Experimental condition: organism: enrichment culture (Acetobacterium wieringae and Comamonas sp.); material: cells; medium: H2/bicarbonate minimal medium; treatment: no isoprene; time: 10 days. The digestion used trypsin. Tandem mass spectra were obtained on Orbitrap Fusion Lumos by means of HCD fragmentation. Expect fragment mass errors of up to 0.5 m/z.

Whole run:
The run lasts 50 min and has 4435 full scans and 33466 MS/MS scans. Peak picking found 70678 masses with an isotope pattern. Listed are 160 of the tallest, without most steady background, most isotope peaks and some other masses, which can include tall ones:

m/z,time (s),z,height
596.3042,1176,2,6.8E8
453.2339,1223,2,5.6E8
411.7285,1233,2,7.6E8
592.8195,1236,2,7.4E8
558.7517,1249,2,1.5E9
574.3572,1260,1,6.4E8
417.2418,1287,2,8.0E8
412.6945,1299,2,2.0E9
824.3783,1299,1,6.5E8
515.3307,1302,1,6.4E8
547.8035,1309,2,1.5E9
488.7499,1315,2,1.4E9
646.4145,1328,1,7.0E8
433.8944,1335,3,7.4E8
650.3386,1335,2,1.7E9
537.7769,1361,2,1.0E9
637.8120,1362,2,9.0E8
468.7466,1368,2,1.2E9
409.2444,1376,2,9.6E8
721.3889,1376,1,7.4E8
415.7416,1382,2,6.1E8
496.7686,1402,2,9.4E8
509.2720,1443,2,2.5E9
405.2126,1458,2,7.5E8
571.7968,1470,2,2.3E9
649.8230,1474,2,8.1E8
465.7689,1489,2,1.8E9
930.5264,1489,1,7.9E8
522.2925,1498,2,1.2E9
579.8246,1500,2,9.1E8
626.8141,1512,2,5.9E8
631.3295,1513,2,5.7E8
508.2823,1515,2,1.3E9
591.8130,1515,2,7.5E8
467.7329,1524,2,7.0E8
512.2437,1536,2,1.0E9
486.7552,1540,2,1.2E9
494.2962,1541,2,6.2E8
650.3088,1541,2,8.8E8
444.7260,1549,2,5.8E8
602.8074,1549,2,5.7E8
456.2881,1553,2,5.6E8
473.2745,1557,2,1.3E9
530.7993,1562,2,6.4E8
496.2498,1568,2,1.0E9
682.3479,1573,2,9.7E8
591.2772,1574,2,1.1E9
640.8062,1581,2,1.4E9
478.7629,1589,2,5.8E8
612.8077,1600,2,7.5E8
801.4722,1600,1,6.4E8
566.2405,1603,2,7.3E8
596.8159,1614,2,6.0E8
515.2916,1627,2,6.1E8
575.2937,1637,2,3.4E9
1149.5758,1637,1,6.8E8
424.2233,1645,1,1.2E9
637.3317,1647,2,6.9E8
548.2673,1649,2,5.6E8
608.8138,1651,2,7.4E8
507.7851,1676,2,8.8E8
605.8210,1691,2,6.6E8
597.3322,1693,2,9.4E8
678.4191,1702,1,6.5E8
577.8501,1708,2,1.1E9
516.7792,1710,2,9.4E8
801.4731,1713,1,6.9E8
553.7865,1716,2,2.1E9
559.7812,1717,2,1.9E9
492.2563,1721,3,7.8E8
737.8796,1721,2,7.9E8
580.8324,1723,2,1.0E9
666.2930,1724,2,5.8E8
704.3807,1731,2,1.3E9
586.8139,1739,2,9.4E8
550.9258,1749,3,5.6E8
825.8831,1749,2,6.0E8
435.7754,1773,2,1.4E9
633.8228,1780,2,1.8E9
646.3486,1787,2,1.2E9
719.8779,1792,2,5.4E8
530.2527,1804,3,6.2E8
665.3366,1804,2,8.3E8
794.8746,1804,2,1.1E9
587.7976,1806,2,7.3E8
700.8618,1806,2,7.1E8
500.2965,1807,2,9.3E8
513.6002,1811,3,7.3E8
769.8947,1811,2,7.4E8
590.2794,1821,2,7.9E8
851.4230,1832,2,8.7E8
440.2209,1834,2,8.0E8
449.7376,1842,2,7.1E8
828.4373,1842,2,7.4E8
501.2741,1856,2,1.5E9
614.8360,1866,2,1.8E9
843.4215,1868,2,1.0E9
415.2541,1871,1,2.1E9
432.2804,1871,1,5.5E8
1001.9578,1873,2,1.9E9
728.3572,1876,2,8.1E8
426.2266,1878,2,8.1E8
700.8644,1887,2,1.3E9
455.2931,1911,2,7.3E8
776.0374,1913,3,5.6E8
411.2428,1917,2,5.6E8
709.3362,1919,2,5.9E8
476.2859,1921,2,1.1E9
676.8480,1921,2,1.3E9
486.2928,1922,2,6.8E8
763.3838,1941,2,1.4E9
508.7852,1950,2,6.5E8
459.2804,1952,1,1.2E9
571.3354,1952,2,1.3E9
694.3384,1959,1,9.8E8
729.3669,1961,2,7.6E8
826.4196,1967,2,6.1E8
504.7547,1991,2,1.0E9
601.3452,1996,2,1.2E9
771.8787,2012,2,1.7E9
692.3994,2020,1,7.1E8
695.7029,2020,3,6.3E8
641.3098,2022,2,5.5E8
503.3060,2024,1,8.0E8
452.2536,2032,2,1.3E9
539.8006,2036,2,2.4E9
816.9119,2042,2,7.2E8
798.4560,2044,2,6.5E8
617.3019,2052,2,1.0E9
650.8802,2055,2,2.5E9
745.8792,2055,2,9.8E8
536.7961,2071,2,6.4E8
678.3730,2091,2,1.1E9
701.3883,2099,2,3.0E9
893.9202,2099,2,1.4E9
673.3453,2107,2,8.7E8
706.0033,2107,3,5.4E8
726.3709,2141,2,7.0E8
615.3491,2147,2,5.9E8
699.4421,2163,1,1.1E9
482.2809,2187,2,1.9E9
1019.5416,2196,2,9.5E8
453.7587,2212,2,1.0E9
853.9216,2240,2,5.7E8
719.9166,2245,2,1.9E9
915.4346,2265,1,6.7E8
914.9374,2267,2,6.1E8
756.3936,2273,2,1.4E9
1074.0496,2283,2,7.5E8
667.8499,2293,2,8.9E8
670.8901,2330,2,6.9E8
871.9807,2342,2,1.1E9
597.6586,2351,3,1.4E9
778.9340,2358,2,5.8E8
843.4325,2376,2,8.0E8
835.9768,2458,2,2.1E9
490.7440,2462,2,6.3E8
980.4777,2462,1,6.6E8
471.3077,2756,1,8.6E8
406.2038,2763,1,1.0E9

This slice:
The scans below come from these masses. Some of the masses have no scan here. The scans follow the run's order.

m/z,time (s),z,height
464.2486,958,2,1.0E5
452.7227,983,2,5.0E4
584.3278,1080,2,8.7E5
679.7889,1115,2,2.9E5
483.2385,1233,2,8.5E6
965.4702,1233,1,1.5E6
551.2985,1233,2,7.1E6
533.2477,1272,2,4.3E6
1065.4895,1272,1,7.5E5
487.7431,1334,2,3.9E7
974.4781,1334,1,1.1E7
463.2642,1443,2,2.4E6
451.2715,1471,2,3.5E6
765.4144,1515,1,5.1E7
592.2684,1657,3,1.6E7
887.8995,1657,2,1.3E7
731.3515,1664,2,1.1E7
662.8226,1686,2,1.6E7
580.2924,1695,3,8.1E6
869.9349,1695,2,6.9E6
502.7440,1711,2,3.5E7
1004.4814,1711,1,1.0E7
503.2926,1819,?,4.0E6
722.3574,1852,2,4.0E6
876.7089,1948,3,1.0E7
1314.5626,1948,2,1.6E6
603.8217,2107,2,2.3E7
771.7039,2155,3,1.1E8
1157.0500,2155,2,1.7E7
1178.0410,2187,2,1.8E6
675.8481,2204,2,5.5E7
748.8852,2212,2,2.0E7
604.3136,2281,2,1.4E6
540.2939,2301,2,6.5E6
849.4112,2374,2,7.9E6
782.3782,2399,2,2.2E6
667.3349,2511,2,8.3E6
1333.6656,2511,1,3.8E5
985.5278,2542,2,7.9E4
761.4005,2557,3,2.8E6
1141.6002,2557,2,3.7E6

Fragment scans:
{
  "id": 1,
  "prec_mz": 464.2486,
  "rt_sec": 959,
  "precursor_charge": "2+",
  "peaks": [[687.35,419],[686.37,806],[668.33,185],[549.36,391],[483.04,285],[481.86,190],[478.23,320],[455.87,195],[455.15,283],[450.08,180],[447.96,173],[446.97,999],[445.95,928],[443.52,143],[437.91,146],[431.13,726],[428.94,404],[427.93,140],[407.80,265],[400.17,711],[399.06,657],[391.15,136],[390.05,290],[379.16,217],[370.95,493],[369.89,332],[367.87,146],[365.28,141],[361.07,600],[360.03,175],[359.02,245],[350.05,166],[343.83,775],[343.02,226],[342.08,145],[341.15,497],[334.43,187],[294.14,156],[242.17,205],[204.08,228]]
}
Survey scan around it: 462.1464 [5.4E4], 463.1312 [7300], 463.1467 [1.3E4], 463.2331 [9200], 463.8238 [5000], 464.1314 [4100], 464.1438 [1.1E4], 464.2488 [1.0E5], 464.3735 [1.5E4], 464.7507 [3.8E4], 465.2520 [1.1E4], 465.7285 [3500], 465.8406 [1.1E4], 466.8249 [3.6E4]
Peaks accounted for: y2 +GK 204.08, y3 +H 341.15, y4 +H 478.23, y5 +A 549.36, y6 +H 686.37, y6++ 343.83, y7++ +Q 407.80, b2 +LQ 242.17, b3 +H 379.16, b4 +A 450.08, precursor-H2O++ 455.15, y6 13C 687.35
What it could be: {"LQHAHHGK": "confident"}

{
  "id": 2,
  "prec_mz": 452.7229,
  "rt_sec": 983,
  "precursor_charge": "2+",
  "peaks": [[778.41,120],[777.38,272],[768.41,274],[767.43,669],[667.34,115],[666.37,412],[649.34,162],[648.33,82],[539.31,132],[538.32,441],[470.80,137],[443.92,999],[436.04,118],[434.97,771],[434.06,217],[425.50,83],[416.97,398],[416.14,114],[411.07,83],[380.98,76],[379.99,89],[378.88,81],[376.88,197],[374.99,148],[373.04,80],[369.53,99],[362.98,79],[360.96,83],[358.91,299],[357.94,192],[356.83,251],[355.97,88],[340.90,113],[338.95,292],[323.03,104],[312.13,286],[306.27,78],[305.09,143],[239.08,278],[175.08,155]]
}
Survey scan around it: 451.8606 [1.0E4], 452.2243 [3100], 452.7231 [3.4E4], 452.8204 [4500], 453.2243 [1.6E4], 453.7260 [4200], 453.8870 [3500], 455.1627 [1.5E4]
Peaks accounted for: y1 +R 175.08, y2 +H 312.13, y4 +PE 538.32, y5 +Q 666.37, y6 +T 767.43, b2 +HT 239.08, y5-H2O 648.33, y5-NH3 649.34, precursor-H2O++ 443.92, y4 13C 539.31, y5 13C 667.34, y6 13C 768.41
What it could be: {"HTQPEHR": "probable"}

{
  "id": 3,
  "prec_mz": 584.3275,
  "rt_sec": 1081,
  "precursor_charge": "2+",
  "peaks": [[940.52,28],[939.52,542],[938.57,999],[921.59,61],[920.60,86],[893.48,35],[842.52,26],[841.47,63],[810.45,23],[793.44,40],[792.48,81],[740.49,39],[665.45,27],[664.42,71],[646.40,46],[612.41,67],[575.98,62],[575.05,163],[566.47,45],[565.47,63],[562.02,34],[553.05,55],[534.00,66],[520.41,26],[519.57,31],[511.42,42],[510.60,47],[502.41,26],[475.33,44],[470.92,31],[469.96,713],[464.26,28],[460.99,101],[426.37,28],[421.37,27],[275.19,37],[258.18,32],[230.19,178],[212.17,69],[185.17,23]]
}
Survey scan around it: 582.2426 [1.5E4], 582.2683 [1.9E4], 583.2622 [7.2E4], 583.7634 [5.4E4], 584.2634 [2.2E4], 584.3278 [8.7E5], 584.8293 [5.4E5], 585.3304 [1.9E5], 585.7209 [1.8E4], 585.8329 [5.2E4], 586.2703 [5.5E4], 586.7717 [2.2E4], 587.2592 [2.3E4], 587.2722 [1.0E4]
Peaks accounted for: y2 +QK 275.19, y4 +TV 475.33, y5 +H 612.41, y6 +Q 740.49, y7 +T 841.47, y7++ 421.37, y8 +P 938.57, y8++ 469.96, y9++ +K 534.00, b2 +TK 230.19, b8 893.48, y2-NH3 258.18, y8-H2O 920.60, y8-H2O++ 460.99, b2-H2O 212.17, precursor-H2O++ 575.05, y7 13C 842.52, y8 13C 939.52
What it could be: {"TKPTQHTVQK": "confident"}

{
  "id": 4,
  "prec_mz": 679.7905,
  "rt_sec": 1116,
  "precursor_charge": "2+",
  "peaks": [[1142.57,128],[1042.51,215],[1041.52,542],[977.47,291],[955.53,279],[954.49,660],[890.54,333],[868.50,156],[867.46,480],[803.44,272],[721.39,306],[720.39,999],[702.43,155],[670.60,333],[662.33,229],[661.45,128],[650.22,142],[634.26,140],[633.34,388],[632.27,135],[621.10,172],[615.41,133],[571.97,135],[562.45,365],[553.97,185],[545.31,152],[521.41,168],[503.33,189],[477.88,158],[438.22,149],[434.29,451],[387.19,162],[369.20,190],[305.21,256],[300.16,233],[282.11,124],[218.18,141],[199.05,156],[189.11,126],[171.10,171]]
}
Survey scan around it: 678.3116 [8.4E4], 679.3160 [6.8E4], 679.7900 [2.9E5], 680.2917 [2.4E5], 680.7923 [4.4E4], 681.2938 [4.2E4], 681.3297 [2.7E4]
Peaks accounted for: y2 +AK 218.18, y3 +S 305.21, y4 +E 434.29, y5 +Q 562.45, y6 +A 633.34, y7 +S 720.39, y8 +M(ox) 867.46, y9 +S 954.49, y9++ 477.88, y10 +S 1041.52, y10++ 521.41, y11 +T 1142.57, y11++ 571.97, y5-NH3 545.31, y7-H2O 702.43, b2-H2O 199.05, b3-H2O 300.16, b4-H2O 387.19, a2 189.11, y6-H2O or y12++ 615.41, precursor-H2O++ 670.60, y6 13C 634.26, y7 13C 721.39, y8 13C 868.50, y9 13C 955.53, y10 13C 1042.51
What it could be: {"ESTSSM(ox)SAQESAK": "confident"}

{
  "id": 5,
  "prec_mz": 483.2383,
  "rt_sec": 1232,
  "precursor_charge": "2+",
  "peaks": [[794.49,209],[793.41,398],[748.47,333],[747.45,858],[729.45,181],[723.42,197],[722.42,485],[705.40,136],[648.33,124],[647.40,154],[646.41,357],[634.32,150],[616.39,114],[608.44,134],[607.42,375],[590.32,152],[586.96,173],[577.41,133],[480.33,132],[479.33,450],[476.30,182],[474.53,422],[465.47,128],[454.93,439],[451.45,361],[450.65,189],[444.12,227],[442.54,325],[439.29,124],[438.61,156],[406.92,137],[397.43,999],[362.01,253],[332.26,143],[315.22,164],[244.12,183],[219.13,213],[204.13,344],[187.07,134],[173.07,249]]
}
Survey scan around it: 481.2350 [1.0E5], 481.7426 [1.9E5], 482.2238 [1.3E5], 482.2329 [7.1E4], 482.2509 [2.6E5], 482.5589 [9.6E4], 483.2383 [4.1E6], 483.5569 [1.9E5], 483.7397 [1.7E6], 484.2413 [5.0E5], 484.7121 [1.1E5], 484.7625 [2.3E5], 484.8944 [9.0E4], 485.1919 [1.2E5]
Peaks accounted for: y2 +GK 204.13, y3 +Q 332.26, y4 +F 479.33, y5 +K 607.42, y6 +D 722.42, y6++ 362.01, y7 +A 793.41, y7++ 397.43, y8++ +D 454.93, b2 +GD 173.07, b3 +A 244.12, b6 +DKF 634.32, y3-NH3 315.22, y5-NH3 590.32, y6-NH3 705.40, b6-H2O 616.39, precursor-H2O++ 474.53, y4 13C 480.33, y5 13C 608.44, y6 13C 723.42, y7 13C 794.49
What it could be: {"GDADKFQGK": "confident"}

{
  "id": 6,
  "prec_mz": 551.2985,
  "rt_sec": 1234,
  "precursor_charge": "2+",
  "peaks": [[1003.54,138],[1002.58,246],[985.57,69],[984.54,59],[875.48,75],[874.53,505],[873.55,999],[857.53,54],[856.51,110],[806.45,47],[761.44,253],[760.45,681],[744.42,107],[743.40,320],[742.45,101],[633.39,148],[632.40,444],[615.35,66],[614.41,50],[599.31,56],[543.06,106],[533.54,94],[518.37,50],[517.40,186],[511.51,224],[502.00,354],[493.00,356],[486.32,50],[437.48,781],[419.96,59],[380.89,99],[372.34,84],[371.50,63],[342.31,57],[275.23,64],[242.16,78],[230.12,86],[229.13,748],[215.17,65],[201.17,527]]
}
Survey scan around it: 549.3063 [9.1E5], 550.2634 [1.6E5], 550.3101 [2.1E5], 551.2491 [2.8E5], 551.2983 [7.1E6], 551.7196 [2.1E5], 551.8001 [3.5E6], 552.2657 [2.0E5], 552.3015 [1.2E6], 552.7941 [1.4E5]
Peaks accounted for: y2 +KK 275.23, y4 +NQ 517.40, y5 +D 632.40, y6 +Q 760.45, y6++ 380.89, y7 +I 873.55, y7++ 437.48, y8 +E 1002.58, y8++ 502.00, b2 +VE 229.13, b3 +I 342.31, y5-H2O 614.41, y5-NH3 615.35, y6-H2O 742.45, y6-NH3 743.40, y7-NH3 856.51, y8-H2O 984.54, y8-NH3 985.57, y8-H2O++ 493.00, a2 201.17, y4 13C 518.37, y5 13C 633.39, y6-NH3 13C 744.42, y6 13C 761.44, y7-NH3 13C 857.53, y7 13C 874.53, y8 13C 1003.54
What it could be: {"VEIQDNQKK": "confident"}

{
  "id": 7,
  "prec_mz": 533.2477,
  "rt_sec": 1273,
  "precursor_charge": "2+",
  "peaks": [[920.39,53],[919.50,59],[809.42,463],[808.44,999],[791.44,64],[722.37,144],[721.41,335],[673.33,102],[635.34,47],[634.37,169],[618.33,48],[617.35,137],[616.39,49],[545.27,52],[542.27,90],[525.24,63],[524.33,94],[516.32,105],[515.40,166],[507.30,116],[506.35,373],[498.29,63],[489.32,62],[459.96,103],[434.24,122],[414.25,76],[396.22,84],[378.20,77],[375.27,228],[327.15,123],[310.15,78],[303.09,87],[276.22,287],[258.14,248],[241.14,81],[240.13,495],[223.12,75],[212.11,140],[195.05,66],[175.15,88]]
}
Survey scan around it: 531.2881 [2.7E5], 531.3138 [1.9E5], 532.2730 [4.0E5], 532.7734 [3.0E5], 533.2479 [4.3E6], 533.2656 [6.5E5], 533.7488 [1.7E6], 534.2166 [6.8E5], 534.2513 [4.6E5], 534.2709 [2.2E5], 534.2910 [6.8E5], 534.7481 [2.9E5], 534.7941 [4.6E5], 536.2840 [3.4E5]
Peaks accounted for: y2 +EK 276.22, y3 +V 375.27, y4 +M 506.35, y5 +Q 634.37, y6 +S 721.41, y7 +S 808.44, b2 +EQ 258.14, y4-NH3 489.32, y5-H2O 616.39, y5-NH3 617.35, y7-NH3 791.44, y8-H2O++ 459.96, b2-H2O 240.13, b3-H2O 327.15, b4-H2O 414.25, b5-H2O 542.27, b6-H2O 673.33, precursor-H2O++ 524.33, y4 13C 507.30, y5-NH3 13C 618.33, y5 13C 635.34, y6 13C 722.37, y7 13C 809.42
What it could be: {"EQSSQMVEK": "confident"}

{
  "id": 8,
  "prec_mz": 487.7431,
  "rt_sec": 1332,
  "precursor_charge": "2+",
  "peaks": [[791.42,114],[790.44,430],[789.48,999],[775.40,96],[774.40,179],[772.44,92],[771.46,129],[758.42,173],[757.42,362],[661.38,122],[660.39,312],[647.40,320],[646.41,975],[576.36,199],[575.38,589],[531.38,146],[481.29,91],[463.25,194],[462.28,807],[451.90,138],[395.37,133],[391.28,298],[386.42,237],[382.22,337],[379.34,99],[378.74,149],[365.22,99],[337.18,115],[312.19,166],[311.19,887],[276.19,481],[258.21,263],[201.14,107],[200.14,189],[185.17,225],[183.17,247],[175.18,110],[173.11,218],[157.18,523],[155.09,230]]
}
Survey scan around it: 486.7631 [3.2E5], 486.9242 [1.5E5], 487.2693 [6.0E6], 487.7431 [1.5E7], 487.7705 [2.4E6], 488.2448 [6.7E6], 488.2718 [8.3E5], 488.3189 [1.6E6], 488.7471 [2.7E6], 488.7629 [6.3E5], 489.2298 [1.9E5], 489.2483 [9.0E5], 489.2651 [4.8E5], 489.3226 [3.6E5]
Peaks accounted for: y2 +EK 276.19, y3 +D 391.28, y4 +A 462.28, y5 +L 575.38, y6 +A 646.41, y7 +Q 774.40, b2 +EA 201.14, y2-H2O 258.21, b2-H2O 183.17, b3-H2O 311.19, b4-H2O 382.22, a2 173.11, y4 13C 463.25, y5 13C 576.36, y6 13C 647.40, y7 13C 775.40
What it could be: {"EAQALADEK": "confident"}

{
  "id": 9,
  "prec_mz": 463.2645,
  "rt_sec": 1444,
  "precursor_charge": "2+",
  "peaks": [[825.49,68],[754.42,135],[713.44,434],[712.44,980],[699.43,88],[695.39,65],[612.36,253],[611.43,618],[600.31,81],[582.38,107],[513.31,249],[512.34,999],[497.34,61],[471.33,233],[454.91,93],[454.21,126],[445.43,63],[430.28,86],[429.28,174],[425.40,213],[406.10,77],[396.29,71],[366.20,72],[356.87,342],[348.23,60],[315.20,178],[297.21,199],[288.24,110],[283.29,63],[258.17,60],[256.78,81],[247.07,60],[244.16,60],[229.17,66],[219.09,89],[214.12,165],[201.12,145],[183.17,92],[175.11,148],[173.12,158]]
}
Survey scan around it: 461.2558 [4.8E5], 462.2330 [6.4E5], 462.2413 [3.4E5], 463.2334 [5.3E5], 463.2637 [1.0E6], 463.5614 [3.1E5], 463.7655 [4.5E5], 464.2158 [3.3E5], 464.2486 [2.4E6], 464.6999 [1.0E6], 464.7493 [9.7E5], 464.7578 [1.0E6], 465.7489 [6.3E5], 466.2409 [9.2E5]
Peaks accounted for: y1 +R 175.11, y2 +L 288.24, y3 +H 425.40, y4 +S 512.34, y4++ 256.78, y5 +V 611.43, y6 +T 712.44, y6++ 356.87, b3 +GGV 214.12, b4 +T 315.20, y6-NH3 695.39, b4-H2O 297.21, b5-H2O 396.29, precursor-H2O++ 454.21, y4 13C 513.31, y5 13C 612.36, y6 13C 713.44
What it could be: {"GGVTVSHLR": "confident"}

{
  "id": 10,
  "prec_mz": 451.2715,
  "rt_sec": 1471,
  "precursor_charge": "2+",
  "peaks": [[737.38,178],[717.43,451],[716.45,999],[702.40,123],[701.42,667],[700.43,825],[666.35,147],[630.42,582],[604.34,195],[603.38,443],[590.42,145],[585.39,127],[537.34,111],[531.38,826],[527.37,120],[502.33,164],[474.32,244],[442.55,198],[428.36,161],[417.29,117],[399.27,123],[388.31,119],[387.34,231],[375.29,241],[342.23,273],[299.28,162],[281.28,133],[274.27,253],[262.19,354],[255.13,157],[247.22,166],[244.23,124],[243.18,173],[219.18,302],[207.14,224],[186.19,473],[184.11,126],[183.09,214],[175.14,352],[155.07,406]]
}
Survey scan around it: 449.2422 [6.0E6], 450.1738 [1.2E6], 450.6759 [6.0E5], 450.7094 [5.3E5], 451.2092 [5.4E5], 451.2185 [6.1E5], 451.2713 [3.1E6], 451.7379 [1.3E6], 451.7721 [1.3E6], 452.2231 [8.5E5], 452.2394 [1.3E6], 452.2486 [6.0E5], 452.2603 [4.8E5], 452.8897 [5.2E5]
Peaks accounted for: y2 +DK 262.19, y3 +I 375.29, y4 +V 474.32, y5 +E 603.38, y6 +I 716.45, b2 +GK 186.19, b3 +I 299.28, b4 +E 428.36, b5 +V 527.37, y5-H2O 585.39, b3-H2O 281.28, b7-H2O 737.38, precursor-H2O++ 442.55, y5 13C 604.34, y6 13C 717.43
What it could be: {"GKIEVIDK": "probable"}

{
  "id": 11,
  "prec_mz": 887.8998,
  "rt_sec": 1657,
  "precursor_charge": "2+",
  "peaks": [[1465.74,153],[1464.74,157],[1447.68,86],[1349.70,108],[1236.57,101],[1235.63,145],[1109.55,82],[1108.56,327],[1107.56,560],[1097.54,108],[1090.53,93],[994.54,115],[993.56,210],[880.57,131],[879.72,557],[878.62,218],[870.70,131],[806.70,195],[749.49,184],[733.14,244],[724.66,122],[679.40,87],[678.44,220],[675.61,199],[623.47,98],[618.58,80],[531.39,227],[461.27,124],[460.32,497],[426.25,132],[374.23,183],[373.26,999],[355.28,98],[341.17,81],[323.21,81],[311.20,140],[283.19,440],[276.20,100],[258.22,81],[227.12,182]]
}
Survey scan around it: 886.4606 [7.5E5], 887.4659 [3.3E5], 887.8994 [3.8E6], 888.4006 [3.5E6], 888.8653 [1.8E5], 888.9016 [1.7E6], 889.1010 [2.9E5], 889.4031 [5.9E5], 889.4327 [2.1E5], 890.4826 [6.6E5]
Peaks accounted for: y2 +EK 276.20, y3 +P 373.26, y4 +S 460.32, y5 +A 531.39, y6 +F 678.44, y7 +A 749.49, y8 +E 878.62, y9 +D 993.56, y10 +N 1107.56, y11 +K 1235.63, y11++ 618.58, y12 +N 1349.70, y12++ 675.61, y13 +D 1464.74, y13++ 733.14, y14++ +F 806.70, b2 +YF 311.20, b3 +D 426.25, b9 1097.54, y2-H2O 258.22, y3-H2O 355.28, y10-NH3 1090.53, y13-NH3 1447.68, a2 283.19, y3 13C 374.23, y4 13C 461.27, y6 13C 679.40, y9 13C 994.54, y10 13C 1108.56, y11 13C 1236.57, y13 13C 1465.74
What it could be: {"YFDNKNDEAFASPEK": "confident"}

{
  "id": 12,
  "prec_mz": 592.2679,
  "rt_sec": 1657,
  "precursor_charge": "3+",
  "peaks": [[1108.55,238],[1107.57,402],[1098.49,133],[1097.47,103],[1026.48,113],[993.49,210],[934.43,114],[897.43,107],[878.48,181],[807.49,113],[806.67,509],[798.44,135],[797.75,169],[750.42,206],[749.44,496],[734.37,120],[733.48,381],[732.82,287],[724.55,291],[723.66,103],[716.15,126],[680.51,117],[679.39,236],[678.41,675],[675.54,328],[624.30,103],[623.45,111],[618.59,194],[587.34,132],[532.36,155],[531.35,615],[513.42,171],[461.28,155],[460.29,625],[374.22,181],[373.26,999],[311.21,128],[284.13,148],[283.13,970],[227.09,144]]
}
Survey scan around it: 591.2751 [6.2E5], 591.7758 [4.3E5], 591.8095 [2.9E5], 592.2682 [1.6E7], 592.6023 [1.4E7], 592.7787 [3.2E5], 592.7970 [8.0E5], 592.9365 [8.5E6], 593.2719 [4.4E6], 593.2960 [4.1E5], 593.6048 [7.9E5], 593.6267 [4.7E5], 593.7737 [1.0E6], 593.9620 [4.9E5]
Same neutral mass as scan 11, at another charge and at about the same time. Shared peaks include that scan's y7, y8, y9, y10, y11++, y12++, y13++ and y14++.
Peaks accounted for: y3 +PEK 373.26, y4 +S 460.29, y5 +A 531.35, y6 +F 678.41, y7 +A 749.44, y8 +E 878.48, y9 +D 993.49, y10 +N 1107.57, y11++ +K 618.59, y12++ +N 675.54, y13++ +D 732.82, y14++ +F 806.67, b2 +YF 311.21, b7 897.43, b8 +E 1026.48, b9 +A 1097.47, a2 283.13, y3 13C 374.22, y4 13C 461.28, y5 13C 532.36, y6 13C 679.39, y10 13C 1108.55
What it could be: {"YFDNKNDEAFASPEK": "confident"}

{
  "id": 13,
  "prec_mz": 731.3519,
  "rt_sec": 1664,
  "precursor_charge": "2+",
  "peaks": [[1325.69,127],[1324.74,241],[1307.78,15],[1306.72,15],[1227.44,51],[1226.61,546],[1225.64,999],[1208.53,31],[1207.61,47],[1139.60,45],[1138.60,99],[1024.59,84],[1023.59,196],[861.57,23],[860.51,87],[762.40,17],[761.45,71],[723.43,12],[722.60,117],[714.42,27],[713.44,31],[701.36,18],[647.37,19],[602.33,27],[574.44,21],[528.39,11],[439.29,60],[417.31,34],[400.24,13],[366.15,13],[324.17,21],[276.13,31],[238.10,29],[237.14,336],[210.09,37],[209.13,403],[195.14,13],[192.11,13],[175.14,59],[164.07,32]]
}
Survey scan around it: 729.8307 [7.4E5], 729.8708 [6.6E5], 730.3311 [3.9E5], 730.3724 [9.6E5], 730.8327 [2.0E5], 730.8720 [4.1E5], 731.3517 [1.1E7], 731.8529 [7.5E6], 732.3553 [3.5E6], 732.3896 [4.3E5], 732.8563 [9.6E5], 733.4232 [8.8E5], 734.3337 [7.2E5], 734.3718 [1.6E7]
Peaks accounted for: y1 +R 175.14, y3 +LE 417.31, y5 +TE 647.37, y6 +N 761.45, y7 +V 860.51, y8 +Y 1023.59, y9 +D 1138.60, y10 +S 1225.64, y11 +V 1324.74, b2 +HV 237.14, b3 +S 324.17, b4 +D 439.29, b5 +Y 602.33, b6 +V 701.36, y3-NH3 400.24, y10-H2O 1207.61, y11-H2O 1306.72, a2 209.13, a5 574.44, precursor-H2O++ 722.60, y6 13C 762.40, y7 13C 861.57, y8 13C 1024.59, y9 13C 1139.60, y10 13C 1226.61, y11 13C 1325.69
What it could be: {"HVSDYVNTELER": "confident"}

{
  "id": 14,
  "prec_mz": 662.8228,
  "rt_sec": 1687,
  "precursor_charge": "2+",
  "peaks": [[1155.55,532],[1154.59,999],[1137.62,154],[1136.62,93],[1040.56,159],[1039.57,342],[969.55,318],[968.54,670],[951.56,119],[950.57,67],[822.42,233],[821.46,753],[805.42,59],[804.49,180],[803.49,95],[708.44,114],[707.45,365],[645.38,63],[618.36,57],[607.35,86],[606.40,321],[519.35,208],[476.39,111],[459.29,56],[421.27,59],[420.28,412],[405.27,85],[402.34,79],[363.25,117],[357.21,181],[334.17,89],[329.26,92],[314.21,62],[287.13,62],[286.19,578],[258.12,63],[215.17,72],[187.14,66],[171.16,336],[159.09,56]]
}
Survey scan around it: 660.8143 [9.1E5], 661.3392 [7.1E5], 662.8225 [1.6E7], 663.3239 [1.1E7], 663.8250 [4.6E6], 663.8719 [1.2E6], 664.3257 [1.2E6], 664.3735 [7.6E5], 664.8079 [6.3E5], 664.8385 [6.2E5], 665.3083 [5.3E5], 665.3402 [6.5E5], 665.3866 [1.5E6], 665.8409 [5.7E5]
Peaks accounted for: y3 +SEK 363.25, y4 +G 420.28, y5 +V 519.35, y6 +S 606.40, y7 +T 707.45, y8 +N 821.46, y9 +F 968.54, y10 +A 1039.57, y11 +D 1154.59, b2 +AV 171.16, b3 +D 286.19, b4 +A 357.21, b6 +FN 618.36, y8-H2O 803.49, y8-NH3 804.49, y9-H2O 950.57, y9-NH3 951.56, y11-H2O 1136.62, y11-NH3 1137.62, a4 329.26, y4 13C 421.27, y6 13C 607.35, y7 13C 708.44, y8-NH3 13C 805.42, y8 13C 822.42, y9 13C 969.55, y10 13C 1040.56, y11 13C 1155.55
What it could be: {"AVDAFNTSVGSEK": "confident"}

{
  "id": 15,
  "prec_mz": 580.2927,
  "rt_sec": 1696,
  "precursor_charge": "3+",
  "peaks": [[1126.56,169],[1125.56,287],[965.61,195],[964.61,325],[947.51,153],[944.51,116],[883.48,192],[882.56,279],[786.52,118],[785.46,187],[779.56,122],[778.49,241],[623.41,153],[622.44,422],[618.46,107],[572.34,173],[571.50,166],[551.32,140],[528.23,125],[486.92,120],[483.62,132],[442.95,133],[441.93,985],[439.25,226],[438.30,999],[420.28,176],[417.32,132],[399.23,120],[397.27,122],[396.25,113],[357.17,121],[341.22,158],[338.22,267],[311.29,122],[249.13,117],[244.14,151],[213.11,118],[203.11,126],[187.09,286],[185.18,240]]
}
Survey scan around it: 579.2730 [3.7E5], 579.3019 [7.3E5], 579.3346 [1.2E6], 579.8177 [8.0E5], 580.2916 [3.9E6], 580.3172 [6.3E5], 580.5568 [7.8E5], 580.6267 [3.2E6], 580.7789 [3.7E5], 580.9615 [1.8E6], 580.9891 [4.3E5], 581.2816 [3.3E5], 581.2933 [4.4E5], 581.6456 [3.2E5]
Peaks accounted for: y3 +HGK 341.22, y4 +P 438.30, y5 +I 551.32, y6 +A 622.44, y8 +GV 778.49, y10 +GE 964.61, y13++ +TGI 618.46, y14+++ +S 441.93, y4-H2O 420.28, y10-NH3 947.51, b2-H2O 213.11, b4-H2O 399.23, a2 203.11, y4 13C 439.25, y6 13C 623.41, y8 13C 779.56, y10 13C 965.61
What it could be: {"ETEGSTGIGEGVAIPHGK": "probable"}

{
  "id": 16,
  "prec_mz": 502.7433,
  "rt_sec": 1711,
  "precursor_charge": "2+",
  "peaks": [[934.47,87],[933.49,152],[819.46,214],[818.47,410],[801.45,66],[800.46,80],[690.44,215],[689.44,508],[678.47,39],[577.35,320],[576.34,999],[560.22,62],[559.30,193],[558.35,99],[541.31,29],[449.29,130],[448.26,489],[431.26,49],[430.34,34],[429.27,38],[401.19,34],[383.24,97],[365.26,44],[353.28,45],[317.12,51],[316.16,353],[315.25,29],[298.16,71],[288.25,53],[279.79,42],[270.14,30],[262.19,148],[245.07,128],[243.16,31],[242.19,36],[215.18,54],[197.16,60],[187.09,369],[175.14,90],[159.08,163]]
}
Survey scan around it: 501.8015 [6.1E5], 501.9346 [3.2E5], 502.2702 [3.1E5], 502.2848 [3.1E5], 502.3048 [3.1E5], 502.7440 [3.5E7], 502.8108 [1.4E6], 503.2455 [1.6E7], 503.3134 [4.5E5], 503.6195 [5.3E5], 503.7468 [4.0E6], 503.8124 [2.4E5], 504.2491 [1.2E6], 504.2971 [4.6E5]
Peaks accounted for: y1 +R 175.14, y2 +S 262.19, y3 +W 448.26, y4 +Q 576.34, y5 +I 689.44, y6 +E 818.47, y7 +D 933.49, b2 +AD 187.09, b3 +E 316.16, b4 +I 429.27, y2-NH3 245.07, y3-NH3 431.26, y4-H2O 558.35, y4-NH3 559.30, y6-H2O 800.46, b3-H2O 298.16, a3 288.25, y3 13C 449.29, y4-NH3 13C 560.22, y4 13C 577.35, y5 13C 690.44, y6 13C 819.46, y7 13C 934.47
What it could be: {"ADEIQWSR": "confident"}

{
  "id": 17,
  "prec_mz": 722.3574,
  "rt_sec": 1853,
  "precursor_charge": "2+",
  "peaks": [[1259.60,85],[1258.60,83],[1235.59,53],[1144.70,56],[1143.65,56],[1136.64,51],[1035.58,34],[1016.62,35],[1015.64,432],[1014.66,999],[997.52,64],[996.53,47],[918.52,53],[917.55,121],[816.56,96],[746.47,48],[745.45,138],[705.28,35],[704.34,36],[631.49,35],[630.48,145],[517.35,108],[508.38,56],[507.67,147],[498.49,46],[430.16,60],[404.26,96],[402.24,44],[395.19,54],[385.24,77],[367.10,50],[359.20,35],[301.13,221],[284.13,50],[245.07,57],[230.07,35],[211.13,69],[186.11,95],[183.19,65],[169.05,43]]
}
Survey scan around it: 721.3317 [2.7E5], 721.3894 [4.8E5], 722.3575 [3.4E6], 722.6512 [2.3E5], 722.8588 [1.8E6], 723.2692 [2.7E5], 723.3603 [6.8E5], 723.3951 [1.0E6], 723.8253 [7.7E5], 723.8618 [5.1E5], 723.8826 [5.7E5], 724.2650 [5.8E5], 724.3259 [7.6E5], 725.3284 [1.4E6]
Peaks accounted for: y3 +TQR 404.26, y4 +L 517.35, y5 +L 630.48, y6 +D 745.45, y7 +A 816.56, y8 +T 917.55, y9 +P 1014.66, y9++ 507.67, y10 +E 1143.65, y11 +D 1258.60, b2 +AN 186.11, b3 +D 301.13, b4 +E 430.16, y9-H2O 996.53, y9-NH3 997.52, b2-NH3 169.05, b3-NH3 284.13, a4 402.24, y5 13C 631.49, y6 13C 746.47, y8 13C 918.52, y9 13C 1015.64
What it could be: {"ANDEPTADLLTQR": "confident"}

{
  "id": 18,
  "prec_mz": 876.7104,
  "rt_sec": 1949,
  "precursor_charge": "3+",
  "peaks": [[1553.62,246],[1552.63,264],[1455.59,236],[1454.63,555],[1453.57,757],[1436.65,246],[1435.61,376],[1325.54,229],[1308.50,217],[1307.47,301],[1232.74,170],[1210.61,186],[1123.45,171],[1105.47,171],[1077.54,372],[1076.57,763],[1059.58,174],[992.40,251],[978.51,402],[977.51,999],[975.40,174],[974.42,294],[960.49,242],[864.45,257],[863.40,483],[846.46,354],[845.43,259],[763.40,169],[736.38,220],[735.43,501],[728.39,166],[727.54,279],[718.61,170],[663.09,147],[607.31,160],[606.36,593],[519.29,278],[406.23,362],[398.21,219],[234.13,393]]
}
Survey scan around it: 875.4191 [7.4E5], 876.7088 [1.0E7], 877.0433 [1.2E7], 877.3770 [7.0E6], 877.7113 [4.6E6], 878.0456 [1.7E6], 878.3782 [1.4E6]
Peaks accounted for: y2 +SK 234.13, y4 +GD 406.23, y5 +L 519.29, y6 +S 606.36, y7 +E 735.43, y9 +NQ 977.51, y10 +V 1076.57, b8 992.40, b9 +M 1123.45, b10 +S 1210.61, b11 +D 1325.54, b13 +AG 1453.57, b13++ 727.54, b14 +V 1552.63, y8-NH3 846.46, y9-NH3 960.49, y10-NH3 1059.58, b4-H2O 398.21, b8-H2O 974.42, b9-H2O 1105.47, b11-H2O 1307.47, b13-H2O++ or b13-NH3++ 718.61, y8-H2O or b7-H2O 845.43, y8 or b7 863.40, y12 or b23-H2O++ 1232.74, y6 13C 607.31, y7 13C 736.38, y9 13C 978.51, y10 13C 1077.54, b13 13C 1454.63, b14 13C 1553.62
What it could be: {"EGNDFYHEMSDAGVVNQESLGDSK": "confident"}

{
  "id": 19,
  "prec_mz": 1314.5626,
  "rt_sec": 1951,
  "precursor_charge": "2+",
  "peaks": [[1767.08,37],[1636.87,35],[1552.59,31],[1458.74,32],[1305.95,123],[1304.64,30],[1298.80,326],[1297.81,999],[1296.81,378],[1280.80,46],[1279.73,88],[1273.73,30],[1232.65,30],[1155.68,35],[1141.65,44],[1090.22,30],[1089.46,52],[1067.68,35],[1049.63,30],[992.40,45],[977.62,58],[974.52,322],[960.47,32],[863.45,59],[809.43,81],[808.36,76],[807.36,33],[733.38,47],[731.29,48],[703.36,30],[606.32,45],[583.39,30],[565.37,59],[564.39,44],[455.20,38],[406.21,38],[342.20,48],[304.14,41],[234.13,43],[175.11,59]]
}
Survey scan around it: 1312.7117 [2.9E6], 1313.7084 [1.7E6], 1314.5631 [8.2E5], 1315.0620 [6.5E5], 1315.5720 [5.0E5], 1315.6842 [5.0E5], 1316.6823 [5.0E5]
The same neutral mass as scan 18, in a different charge state and at about the same time. Recurring here: that scan's b8, b14, y2, y4, y6 and y9.
Peaks accounted for: y2 +SK 234.13, y4 +GD 406.21, y6 +SL 606.32, y9 +NQE 977.62, y12 +GVV 1232.65, y16 1636.87, b8 992.40, b14 1552.59, y9-NH3 960.47, y21-H2O++ 1155.68, b8-H2O 974.52
What it could be: {"EGNDFYHEMSDAGVVNQESLGDSK": "probable"}

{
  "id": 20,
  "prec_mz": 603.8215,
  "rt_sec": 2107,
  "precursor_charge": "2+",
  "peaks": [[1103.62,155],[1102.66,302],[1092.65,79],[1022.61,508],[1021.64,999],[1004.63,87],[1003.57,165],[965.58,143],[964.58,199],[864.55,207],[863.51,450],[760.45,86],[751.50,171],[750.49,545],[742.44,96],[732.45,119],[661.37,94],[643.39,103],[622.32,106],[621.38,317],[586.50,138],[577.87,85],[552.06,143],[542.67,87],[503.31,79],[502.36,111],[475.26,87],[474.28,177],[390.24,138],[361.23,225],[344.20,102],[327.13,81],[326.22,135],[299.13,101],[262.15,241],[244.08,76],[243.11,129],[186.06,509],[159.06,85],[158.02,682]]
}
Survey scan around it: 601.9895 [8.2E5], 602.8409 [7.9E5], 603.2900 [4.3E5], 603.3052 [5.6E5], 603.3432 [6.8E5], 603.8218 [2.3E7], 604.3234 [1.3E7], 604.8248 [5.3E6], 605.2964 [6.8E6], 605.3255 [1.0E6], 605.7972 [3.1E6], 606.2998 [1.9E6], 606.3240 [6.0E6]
Peaks accounted for: y2 +DK 262.15, y3 +V 361.23, y4 +L 474.28, y5 +F 621.38, y6 +E 750.49, y7 +I 863.51, y8 +T 964.58, y9 +G 1021.64, y10 +A 1092.65, b2 +NA 186.06, b3 +G 243.11, b4 +T 344.20, y6-H2O 732.45, y9-H2O 1003.57, y9-H2O++ 502.36, b4-H2O 326.22, a2 158.02, y5 13C 622.32, y6 13C 751.50, y7 13C 864.55, y8 13C 965.58, y9-H2O 13C 1004.63, y9 13C 1022.61
What it could be: {"NAGTIEFLVDK": "confident"}

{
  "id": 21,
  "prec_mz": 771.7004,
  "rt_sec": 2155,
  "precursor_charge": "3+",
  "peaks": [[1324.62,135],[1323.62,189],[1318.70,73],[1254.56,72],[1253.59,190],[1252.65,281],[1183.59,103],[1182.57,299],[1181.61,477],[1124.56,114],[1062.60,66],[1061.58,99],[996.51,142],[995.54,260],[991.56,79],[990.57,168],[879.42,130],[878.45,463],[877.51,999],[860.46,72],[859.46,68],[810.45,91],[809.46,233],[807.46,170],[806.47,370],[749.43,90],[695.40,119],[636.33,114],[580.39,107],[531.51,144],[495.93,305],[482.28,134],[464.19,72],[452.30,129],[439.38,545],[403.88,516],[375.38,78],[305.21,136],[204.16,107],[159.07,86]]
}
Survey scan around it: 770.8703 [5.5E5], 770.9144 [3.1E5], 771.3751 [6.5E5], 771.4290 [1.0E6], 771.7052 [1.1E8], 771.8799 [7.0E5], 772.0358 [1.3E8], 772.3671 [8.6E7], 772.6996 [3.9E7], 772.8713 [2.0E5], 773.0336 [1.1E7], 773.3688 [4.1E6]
Peaks accounted for: y2 +GK 204.16, y3 +T 305.21, y4 +F 452.30, y5 +Q 580.39, y6 +D 695.40, y7 +N 809.46, y8 +W 995.54, y9 +E 1124.56, y10 +G 1181.61, y11 +A 1252.65, y12 +A 1323.62, b4 482.28, b6 +PG 636.33, b7 +L 749.43, b7++ 375.38, b8 +G 806.47, b8++ 403.88, b9 +A 877.51, b9++ 439.38, b10 +L 990.57, b10++ 495.93, b11 +A 1061.58, b11++ 531.51, b14 +AGE 1318.70, b4-H2O 464.19, b9-NH3 860.46, immonium W 159.07, b8 13C 807.46, y7 13C 810.45, b9 13C 878.45, b10 13C 991.56, y8 13C 996.51, b11 13C 1062.60, y10 13C 1182.57, y11 13C 1253.59, y12 13C 1324.62
What it could be: {"HNETPGLGALAAGEWNDQFTGK": "confident"}

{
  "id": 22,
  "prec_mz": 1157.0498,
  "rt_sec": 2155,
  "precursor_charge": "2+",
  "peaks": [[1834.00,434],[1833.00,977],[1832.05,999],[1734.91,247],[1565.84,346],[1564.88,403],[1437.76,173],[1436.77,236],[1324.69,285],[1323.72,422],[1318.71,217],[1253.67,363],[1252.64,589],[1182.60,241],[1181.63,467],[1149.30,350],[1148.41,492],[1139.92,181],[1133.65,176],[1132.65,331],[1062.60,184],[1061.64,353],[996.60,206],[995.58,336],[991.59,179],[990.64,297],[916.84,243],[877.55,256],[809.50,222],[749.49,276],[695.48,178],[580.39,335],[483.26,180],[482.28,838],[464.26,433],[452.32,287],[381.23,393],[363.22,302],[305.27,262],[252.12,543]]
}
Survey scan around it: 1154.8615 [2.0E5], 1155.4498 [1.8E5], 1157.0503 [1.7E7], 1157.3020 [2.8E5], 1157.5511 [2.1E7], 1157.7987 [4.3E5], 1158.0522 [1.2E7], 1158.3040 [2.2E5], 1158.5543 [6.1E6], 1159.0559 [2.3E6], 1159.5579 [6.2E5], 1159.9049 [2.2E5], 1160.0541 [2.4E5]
The same neutral mass as scan 21, in a different charge state and at about the same time. The peaks in common include scan 21's y4, y5, y6, y7, y8, y10, y11 and y12.
Peaks accounted for: y3 +TGK 305.27, y4 +F 452.32, y5 +Q 580.39, y6 +D 695.48, y7 +N 809.50, y8 +W 995.58, y10 +GE 1181.63, y11 +A 1252.64, y12 +A 1323.72, y13 +L 1436.77, y15 +GA 1564.88, y17 +GL 1734.91, y18 +P 1832.05, y18++ 916.84, b2 +HN 252.12, b3 +E 381.23, b4 +T 482.28, b7 +PGL 749.49, b9 +GA 877.55, b10 +L 990.64, b11 +A 1061.64, b12 +A 1132.65, b14 +GE 1318.71, b3-H2O 363.22, b4-H2O 464.26, precursor-H2O++ 1148.41, b4 13C 483.26, b10 13C 991.59, y8 13C 996.60, b11 13C 1062.60, b12 13C 1133.65, y10 13C 1182.60, y11 13C 1253.67, y12 13C 1324.69, y13 13C 1437.76, y15 13C 1565.84, y18 13C 1833.00
What it could be: {"HNETPGLGALAAGEWNDQFTGK": "confident"}

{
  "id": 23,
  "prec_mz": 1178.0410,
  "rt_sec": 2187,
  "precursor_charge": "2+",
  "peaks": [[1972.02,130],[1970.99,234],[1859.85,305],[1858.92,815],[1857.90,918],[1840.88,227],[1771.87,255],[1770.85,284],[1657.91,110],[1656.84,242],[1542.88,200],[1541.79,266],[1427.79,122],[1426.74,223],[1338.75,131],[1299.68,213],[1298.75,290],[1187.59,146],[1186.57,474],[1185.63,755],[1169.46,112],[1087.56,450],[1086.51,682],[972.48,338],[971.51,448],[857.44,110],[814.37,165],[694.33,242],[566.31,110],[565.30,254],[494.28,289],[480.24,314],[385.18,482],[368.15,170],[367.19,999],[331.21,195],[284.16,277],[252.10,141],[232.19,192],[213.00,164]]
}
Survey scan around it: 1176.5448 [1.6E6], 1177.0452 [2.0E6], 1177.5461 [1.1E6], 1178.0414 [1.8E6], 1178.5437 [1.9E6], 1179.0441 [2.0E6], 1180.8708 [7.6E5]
Peaks accounted for: y2 +GR 232.19, y3 +V 331.21, y4 +Y 494.28, y5 +A 565.30, y6 +E 694.33, y7 +Y 857.44, y8 +N 971.51, y9 +D 1086.51, y10 +V 1185.63, y11 +I 1298.75, y12 +Q 1426.74, y13 +D 1541.79, y14 +D 1656.84, y15 +N 1770.85, y16 +S 1857.90, y17 +I 1970.99, b2 +DP 213.00, b3 +A 284.16, b4 +T 385.18, b8 814.37, y16-NH3 1840.88, b4-H2O 367.19, b5-H2O 480.24, b4-H2O 13C 368.15, y5 13C 566.31, y8 13C 972.48, y9 13C 1087.56, y10 13C 1186.57, y11 13C 1299.68, y12 13C 1427.79, y13 13C 1542.88, y14 13C 1657.91, y15 13C 1771.87, y16 13C 1858.92, y17 13C 1972.02
What it could be: {"DPATISNDDQIVDNYEAYVGR": "confident"}

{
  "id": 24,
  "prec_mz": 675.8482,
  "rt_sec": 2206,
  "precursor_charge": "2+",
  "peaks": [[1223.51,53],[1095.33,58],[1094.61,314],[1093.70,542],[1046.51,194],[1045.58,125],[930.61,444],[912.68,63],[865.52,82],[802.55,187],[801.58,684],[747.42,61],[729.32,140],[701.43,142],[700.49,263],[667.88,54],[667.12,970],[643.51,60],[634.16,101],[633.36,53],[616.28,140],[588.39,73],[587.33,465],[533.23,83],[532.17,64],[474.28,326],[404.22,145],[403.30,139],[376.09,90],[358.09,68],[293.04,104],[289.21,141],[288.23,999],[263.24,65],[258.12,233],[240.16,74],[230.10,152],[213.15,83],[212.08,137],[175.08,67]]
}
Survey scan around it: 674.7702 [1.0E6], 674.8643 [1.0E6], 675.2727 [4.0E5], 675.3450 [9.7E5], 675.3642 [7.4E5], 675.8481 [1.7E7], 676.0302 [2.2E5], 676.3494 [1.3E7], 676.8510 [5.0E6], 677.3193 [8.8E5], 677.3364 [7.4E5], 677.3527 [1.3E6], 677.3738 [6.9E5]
Peaks accounted for: y1 +R 175.08, y2 +I 288.23, y3 +D 403.30, y4 +A 474.28, y5 +L 587.33, y6 +L 700.49, y7 +T 801.58, y8 +E 930.61, y9 +Y 1093.70, b2 +QE 258.12, y8-H2O 912.68, b2-H2O 240.16, b3-NH3 404.22, b4-H2O 532.17, b4-NH3 533.23, b5-H2O 633.36, b6-NH3 747.42, b9-H2O 1045.58, b9-NH3 1046.51, a2 230.10, precursor-H2O++ 667.12, y5 13C 588.39, y6 13C 701.43, y7 13C 802.55, y9 13C 1094.61
What it could be: {"QEYETLLADIR": "confident"}

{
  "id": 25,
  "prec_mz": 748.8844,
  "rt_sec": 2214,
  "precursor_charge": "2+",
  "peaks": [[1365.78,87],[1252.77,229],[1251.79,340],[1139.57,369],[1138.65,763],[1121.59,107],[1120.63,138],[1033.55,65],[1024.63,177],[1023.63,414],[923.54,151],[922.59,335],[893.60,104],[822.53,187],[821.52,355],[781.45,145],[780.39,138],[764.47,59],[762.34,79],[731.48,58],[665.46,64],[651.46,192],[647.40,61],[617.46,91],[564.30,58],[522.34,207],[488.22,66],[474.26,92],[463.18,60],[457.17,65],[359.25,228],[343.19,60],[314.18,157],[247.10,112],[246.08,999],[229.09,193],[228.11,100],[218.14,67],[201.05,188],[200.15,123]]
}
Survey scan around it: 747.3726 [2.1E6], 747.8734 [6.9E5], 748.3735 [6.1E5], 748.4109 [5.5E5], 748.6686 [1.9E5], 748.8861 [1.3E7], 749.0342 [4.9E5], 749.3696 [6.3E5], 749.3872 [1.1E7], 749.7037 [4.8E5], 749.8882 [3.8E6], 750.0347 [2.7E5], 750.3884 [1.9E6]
Peaks accounted for: y4 522.34, y5 +E 651.46, y6 +I 764.47, y7 +G 821.52, y8 +T 922.59, y9 +T 1023.63, y10 +D 1138.65, y11 +I 1251.79, y12 +N 1365.78, b2 +MN 246.08, b4 +ID 474.26, y11-H2O++ 617.46, b2-H2O 228.11, b2-NH3 229.09, b4-NH3 457.17, a2 218.14, b3 or y3 359.25, y10-H2O or b10-H2O 1120.63, y7 13C 822.53, y8 13C 923.54, y9 13C 1024.63, y10 13C 1139.57, y11 13C 1252.77
What it could be: {"MNIDTTGIEYIVK": "confident"}

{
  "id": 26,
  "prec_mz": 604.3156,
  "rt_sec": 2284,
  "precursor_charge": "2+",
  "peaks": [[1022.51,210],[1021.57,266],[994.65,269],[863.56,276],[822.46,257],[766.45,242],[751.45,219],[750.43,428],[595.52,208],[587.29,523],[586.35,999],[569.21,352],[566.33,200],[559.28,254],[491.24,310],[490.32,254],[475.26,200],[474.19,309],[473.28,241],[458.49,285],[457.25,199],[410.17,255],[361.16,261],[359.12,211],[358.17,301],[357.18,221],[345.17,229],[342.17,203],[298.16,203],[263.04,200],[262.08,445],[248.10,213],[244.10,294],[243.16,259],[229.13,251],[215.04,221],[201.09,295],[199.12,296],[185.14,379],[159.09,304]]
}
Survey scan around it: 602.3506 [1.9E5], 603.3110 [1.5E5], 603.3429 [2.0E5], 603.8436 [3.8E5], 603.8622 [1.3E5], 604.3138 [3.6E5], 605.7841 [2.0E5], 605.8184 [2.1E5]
Relative to scan 20, the neutral mass is about 0.99 Da heavier. The peaks in common include scan 20's y2, y3, y4, y6, y7 and y9.
Peaks accounted for: y2 +DK 262.08, y3 +V 361.16, y4 +L 474.19, y6 +EF 750.43, y7 +I 863.56, y9 +GT 1021.57, b3 +N(deam)AG 244.10, b4 +T 345.17, y4-NH3 457.25, b6-H2O 569.21, a2 159.09, a6 559.28, precursor-H2O++ 595.52, y6 13C 751.45, y9 13C 1022.51
What it could be: {"N(deam)AGTIEFLVDK": "probable"}

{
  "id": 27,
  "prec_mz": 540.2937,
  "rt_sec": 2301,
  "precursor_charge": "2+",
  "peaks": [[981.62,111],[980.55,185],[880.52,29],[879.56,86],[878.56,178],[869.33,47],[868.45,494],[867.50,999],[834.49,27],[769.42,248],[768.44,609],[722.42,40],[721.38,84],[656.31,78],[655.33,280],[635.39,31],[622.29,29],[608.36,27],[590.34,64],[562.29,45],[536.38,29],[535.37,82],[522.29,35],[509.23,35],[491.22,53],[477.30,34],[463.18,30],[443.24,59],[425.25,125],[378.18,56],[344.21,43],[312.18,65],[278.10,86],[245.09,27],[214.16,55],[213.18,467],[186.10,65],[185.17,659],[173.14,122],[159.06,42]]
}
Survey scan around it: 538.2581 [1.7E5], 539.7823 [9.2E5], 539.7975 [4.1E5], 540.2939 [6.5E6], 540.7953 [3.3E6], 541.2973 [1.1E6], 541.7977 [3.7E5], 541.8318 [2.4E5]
Peaks accounted for: y2 +MK 278.10, y6 768.44, y7 +V 867.50, y8 +L 980.55, b2 +VL 213.18, b3 +V 312.18, a2 185.17, y3 or b4 425.25, y5 or b6 655.33, y6 13C 769.42, y7 13C 868.45, y8 13C 981.62
What it could be: {"VLVIDDFMK": "confident"}

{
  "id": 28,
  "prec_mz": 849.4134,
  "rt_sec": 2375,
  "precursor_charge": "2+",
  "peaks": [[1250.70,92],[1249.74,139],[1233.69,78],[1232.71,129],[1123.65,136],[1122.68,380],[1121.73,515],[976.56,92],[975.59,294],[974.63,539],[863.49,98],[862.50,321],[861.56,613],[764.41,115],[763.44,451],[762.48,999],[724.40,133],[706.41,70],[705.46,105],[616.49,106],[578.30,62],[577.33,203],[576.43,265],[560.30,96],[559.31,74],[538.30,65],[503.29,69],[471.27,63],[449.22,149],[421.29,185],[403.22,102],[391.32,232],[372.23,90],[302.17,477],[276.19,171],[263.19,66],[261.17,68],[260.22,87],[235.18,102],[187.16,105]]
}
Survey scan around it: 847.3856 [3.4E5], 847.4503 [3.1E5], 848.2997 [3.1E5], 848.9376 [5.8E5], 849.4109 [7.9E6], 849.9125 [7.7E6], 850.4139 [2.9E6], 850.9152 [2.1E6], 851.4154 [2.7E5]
Peaks accounted for: y2 +LK 260.22, y3 +M 391.32, y5 +GQ 576.43, y6 +E 705.46, y7 +G 762.48, y8 +V 861.56, y9 +L 974.63, y10 +F 1121.73, y11 +Q 1249.74, b2 +AD 187.16, b3 +D 302.17, b4 +F 449.22, b5 +Q 577.33, b6 +F 724.40, y11-NH3 1232.71, y11-H2O++ 616.49, b5-H2O 559.31, b5-NH3 560.30, a4 421.29, b5 13C 578.30, y7 13C 763.44, y8 13C 862.50, y11-NH3 13C 1233.69, y11 13C 1250.70
What it could be: {"ADDFQFLVGEGQMLK": "confident"}

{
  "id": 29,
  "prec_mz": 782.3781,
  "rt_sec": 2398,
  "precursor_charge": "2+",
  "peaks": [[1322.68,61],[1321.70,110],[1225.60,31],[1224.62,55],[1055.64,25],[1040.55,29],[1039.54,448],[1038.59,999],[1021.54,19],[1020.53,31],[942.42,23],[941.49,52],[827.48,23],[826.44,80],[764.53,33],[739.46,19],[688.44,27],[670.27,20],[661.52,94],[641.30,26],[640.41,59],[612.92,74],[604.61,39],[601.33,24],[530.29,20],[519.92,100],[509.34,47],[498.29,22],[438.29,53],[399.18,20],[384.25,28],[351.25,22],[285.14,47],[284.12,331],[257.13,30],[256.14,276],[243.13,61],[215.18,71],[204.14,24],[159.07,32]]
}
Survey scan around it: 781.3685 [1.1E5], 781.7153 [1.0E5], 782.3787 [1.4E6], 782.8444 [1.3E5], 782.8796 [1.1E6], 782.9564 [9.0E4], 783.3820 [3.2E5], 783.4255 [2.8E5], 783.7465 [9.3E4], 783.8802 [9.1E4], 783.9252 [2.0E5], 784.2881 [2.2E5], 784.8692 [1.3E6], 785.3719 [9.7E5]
Peaks accounted for: y2 +GK 204.14, y3 +F 351.25, y4 +S 438.29, y5 +A 509.34, y6 +M 640.41, y7 +V 739.46, y8 +S 826.44, y9 +D 941.49, y10 +P 1038.59, y10++ 519.92, y11 +W 1224.62, y11++ 612.92, y12 +P 1321.70, y12++ 661.52, b2 +LE 243.13, b9 1055.64, y10-H2O 1020.53, a2 215.18, a4 498.29, immonium W 159.07, y6 13C 641.30, y8 13C 827.48, y9 13C 942.42, y10 13C 1039.54, y11 13C 1225.60, y12 13C 1322.68
What it could be: {"LEPWPDSVMASFGK": "confident"}

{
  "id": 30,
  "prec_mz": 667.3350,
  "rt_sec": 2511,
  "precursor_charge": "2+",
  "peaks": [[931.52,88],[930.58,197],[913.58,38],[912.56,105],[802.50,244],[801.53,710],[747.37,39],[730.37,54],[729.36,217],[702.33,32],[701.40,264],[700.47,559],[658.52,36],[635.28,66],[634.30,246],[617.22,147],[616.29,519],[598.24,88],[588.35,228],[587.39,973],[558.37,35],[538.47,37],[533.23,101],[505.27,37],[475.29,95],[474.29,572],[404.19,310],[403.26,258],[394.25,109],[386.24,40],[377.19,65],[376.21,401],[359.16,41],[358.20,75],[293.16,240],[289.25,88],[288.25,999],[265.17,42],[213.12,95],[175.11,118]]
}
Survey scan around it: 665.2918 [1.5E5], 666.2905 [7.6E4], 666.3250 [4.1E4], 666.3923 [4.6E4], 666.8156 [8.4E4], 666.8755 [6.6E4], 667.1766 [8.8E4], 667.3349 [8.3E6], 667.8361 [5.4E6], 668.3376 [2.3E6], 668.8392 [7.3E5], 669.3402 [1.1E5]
Relative to scan 24, the neutral mass is about 17.03 Da lighter. Recurring here: scan 24's y1, y2, y3, y4, y5, y6, y7 and y8.
Peaks accounted for: y1 +R 175.11, y2 +I 288.25, y3 +D 403.26, y4 +A 474.29, y5 +L 587.39, y6 +L 700.47, y7 +T 801.53, y8 +E 930.58, b3 +(pyro)-QEY 404.19, b4 +E 533.23, b5 +T 634.30, b6 +L 747.37, b8 +LA 931.52, y8-H2O 912.56, y9-H2O++ 538.47, b5-H2O 616.29, b6-H2O 729.36, a2 213.12, a3 376.21, a4 505.27, precursor-H2O++ 658.52, y4 13C 475.29, y5 13C 588.35, b5 13C 635.28, y6 13C 701.40, y7 13C 802.50
What it could be: {"(pyro)-QEYETLLADIR": "confident"}

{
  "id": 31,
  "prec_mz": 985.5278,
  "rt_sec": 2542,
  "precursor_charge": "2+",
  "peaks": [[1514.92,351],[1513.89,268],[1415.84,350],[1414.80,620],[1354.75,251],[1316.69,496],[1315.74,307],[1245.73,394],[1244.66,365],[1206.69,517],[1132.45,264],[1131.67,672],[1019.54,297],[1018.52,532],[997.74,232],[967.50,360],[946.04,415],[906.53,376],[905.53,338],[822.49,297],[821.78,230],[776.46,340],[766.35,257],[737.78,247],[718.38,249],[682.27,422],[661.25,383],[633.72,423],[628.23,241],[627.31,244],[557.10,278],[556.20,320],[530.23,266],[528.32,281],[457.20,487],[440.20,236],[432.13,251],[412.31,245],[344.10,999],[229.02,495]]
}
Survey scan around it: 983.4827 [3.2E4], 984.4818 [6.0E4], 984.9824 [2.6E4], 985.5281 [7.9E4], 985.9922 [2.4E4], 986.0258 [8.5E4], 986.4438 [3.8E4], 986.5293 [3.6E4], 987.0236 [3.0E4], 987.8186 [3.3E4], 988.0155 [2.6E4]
Peaks accounted for: y6 661.25, y7 +D 776.46, y8 +E 905.53, y9 +L 1018.52, y10 +L 1131.67, y11 +L 1244.66, y12 +A 1315.74, y13 +V 1414.80, y14 +V 1513.89, b2 +NN 229.02, b3 +D 344.10, b4 +I 457.20, b5 +V 556.20, y5-NH3 530.23, b4-NH3 440.20, b8-NH3 822.49, a5 528.32, a6 627.31, y9 13C 1019.54, y13 13C 1415.84
What it could be: {"NNDIVVALLLEDNEATVK": "confident"}

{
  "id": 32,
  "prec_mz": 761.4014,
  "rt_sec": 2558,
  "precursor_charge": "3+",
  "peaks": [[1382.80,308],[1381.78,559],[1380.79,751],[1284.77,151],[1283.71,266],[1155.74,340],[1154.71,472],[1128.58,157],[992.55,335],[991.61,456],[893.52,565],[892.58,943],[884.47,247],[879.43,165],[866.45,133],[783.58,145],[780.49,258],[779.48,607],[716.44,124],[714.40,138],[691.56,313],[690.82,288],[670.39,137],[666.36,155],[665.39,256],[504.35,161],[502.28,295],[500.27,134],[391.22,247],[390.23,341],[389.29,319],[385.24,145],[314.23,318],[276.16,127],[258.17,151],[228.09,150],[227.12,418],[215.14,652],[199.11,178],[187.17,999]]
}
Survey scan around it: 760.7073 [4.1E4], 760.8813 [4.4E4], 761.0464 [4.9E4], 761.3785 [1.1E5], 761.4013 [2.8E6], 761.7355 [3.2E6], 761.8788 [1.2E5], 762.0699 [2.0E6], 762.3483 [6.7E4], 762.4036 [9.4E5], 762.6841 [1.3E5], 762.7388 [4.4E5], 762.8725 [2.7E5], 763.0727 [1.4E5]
Peaks accounted for: y2 +EK 276.16, y3 +L 389.29, y4 +L 502.28, y5 +Y 665.39, y6 +N 779.48, y6++ 390.23, y7 +L 892.58, y8 +V 991.61, y9 +Y 1154.71, y10 +E 1283.71, y11 +P 1380.79, y11++ 690.82, b2 +TI 215.14, b3 +V 314.23, b4 +A 385.24, b8 714.40, b11++ +STP 500.27, b12 +E 1128.58, y2-H2O 258.17, b10-H2O 884.47, a2 187.17, y6 13C 780.49, y7 13C 893.52, y8 13C 992.55, y9 13C 1155.74, y10 13C 1284.77, y11 13C 1381.78
What it could be: {"TIVASGQGSTPEYVLNYLLEK": "confident"}

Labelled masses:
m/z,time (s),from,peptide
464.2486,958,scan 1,LQHAHHGK
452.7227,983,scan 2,HTQPEHR
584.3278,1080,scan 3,TKPTQHTVQK
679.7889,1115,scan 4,ESTSSM(ox)SAQESAK
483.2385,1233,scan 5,GDADKFQGK
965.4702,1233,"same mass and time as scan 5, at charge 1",GDADKFQGK
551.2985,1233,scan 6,VEIQDNQKK
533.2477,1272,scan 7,EQSSQMVEK
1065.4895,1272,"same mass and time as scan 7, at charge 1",EQSSQMVEK
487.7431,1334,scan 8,EAQALADEK
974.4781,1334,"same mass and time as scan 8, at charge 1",EAQALADEK
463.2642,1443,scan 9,GGVTVSHLR
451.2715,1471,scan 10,GKIEVIDK
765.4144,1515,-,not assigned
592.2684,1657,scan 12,YFDNKNDEAFASPEK
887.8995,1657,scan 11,YFDNKNDEAFASPEK
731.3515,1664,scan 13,HVSDYVNTELER
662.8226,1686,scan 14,AVDAFNTSVGSEK
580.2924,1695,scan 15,ETEGSTGIGEGVAIPHGK
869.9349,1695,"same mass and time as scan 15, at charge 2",ETEGSTGIGEGVAIPHGK
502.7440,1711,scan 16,ADEIQWSR
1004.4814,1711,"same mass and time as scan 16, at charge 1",ADEIQWSR
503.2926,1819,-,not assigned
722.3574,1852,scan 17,ANDEPTADLLTQR
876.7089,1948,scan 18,EGNDFYHEMSDAGVVNQESLGDSK
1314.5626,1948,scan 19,EGNDFYHEMSDAGVVNQESLGDSK
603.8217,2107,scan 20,NAGTIEFLVDK
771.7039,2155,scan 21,HNETPGLGALAAGEWNDQFTGK
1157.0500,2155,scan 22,HNETPGLGALAAGEWNDQFTGK
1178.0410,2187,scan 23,DPATISNDDQIVDNYEAYVGR
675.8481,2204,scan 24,QEYETLLADIR
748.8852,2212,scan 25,MNIDTTGIEYIVK
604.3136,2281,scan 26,N(deam)AGTIEFLVDK
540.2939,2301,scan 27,VLVIDDFMK
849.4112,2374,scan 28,ADDFQFLVGEGQMLK
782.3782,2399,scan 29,LEPWPDSVMASFGK
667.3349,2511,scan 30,(pyro)-QEYETLLADIR
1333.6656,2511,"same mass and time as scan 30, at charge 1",(pyro)-QEYETLLADIR
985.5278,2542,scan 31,NNDIVVALLLEDNEATVK
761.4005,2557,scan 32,TIVASGQGSTPEYVLNYLLEK
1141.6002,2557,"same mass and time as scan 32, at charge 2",TIVASGQGSTPEYVLNYLLEK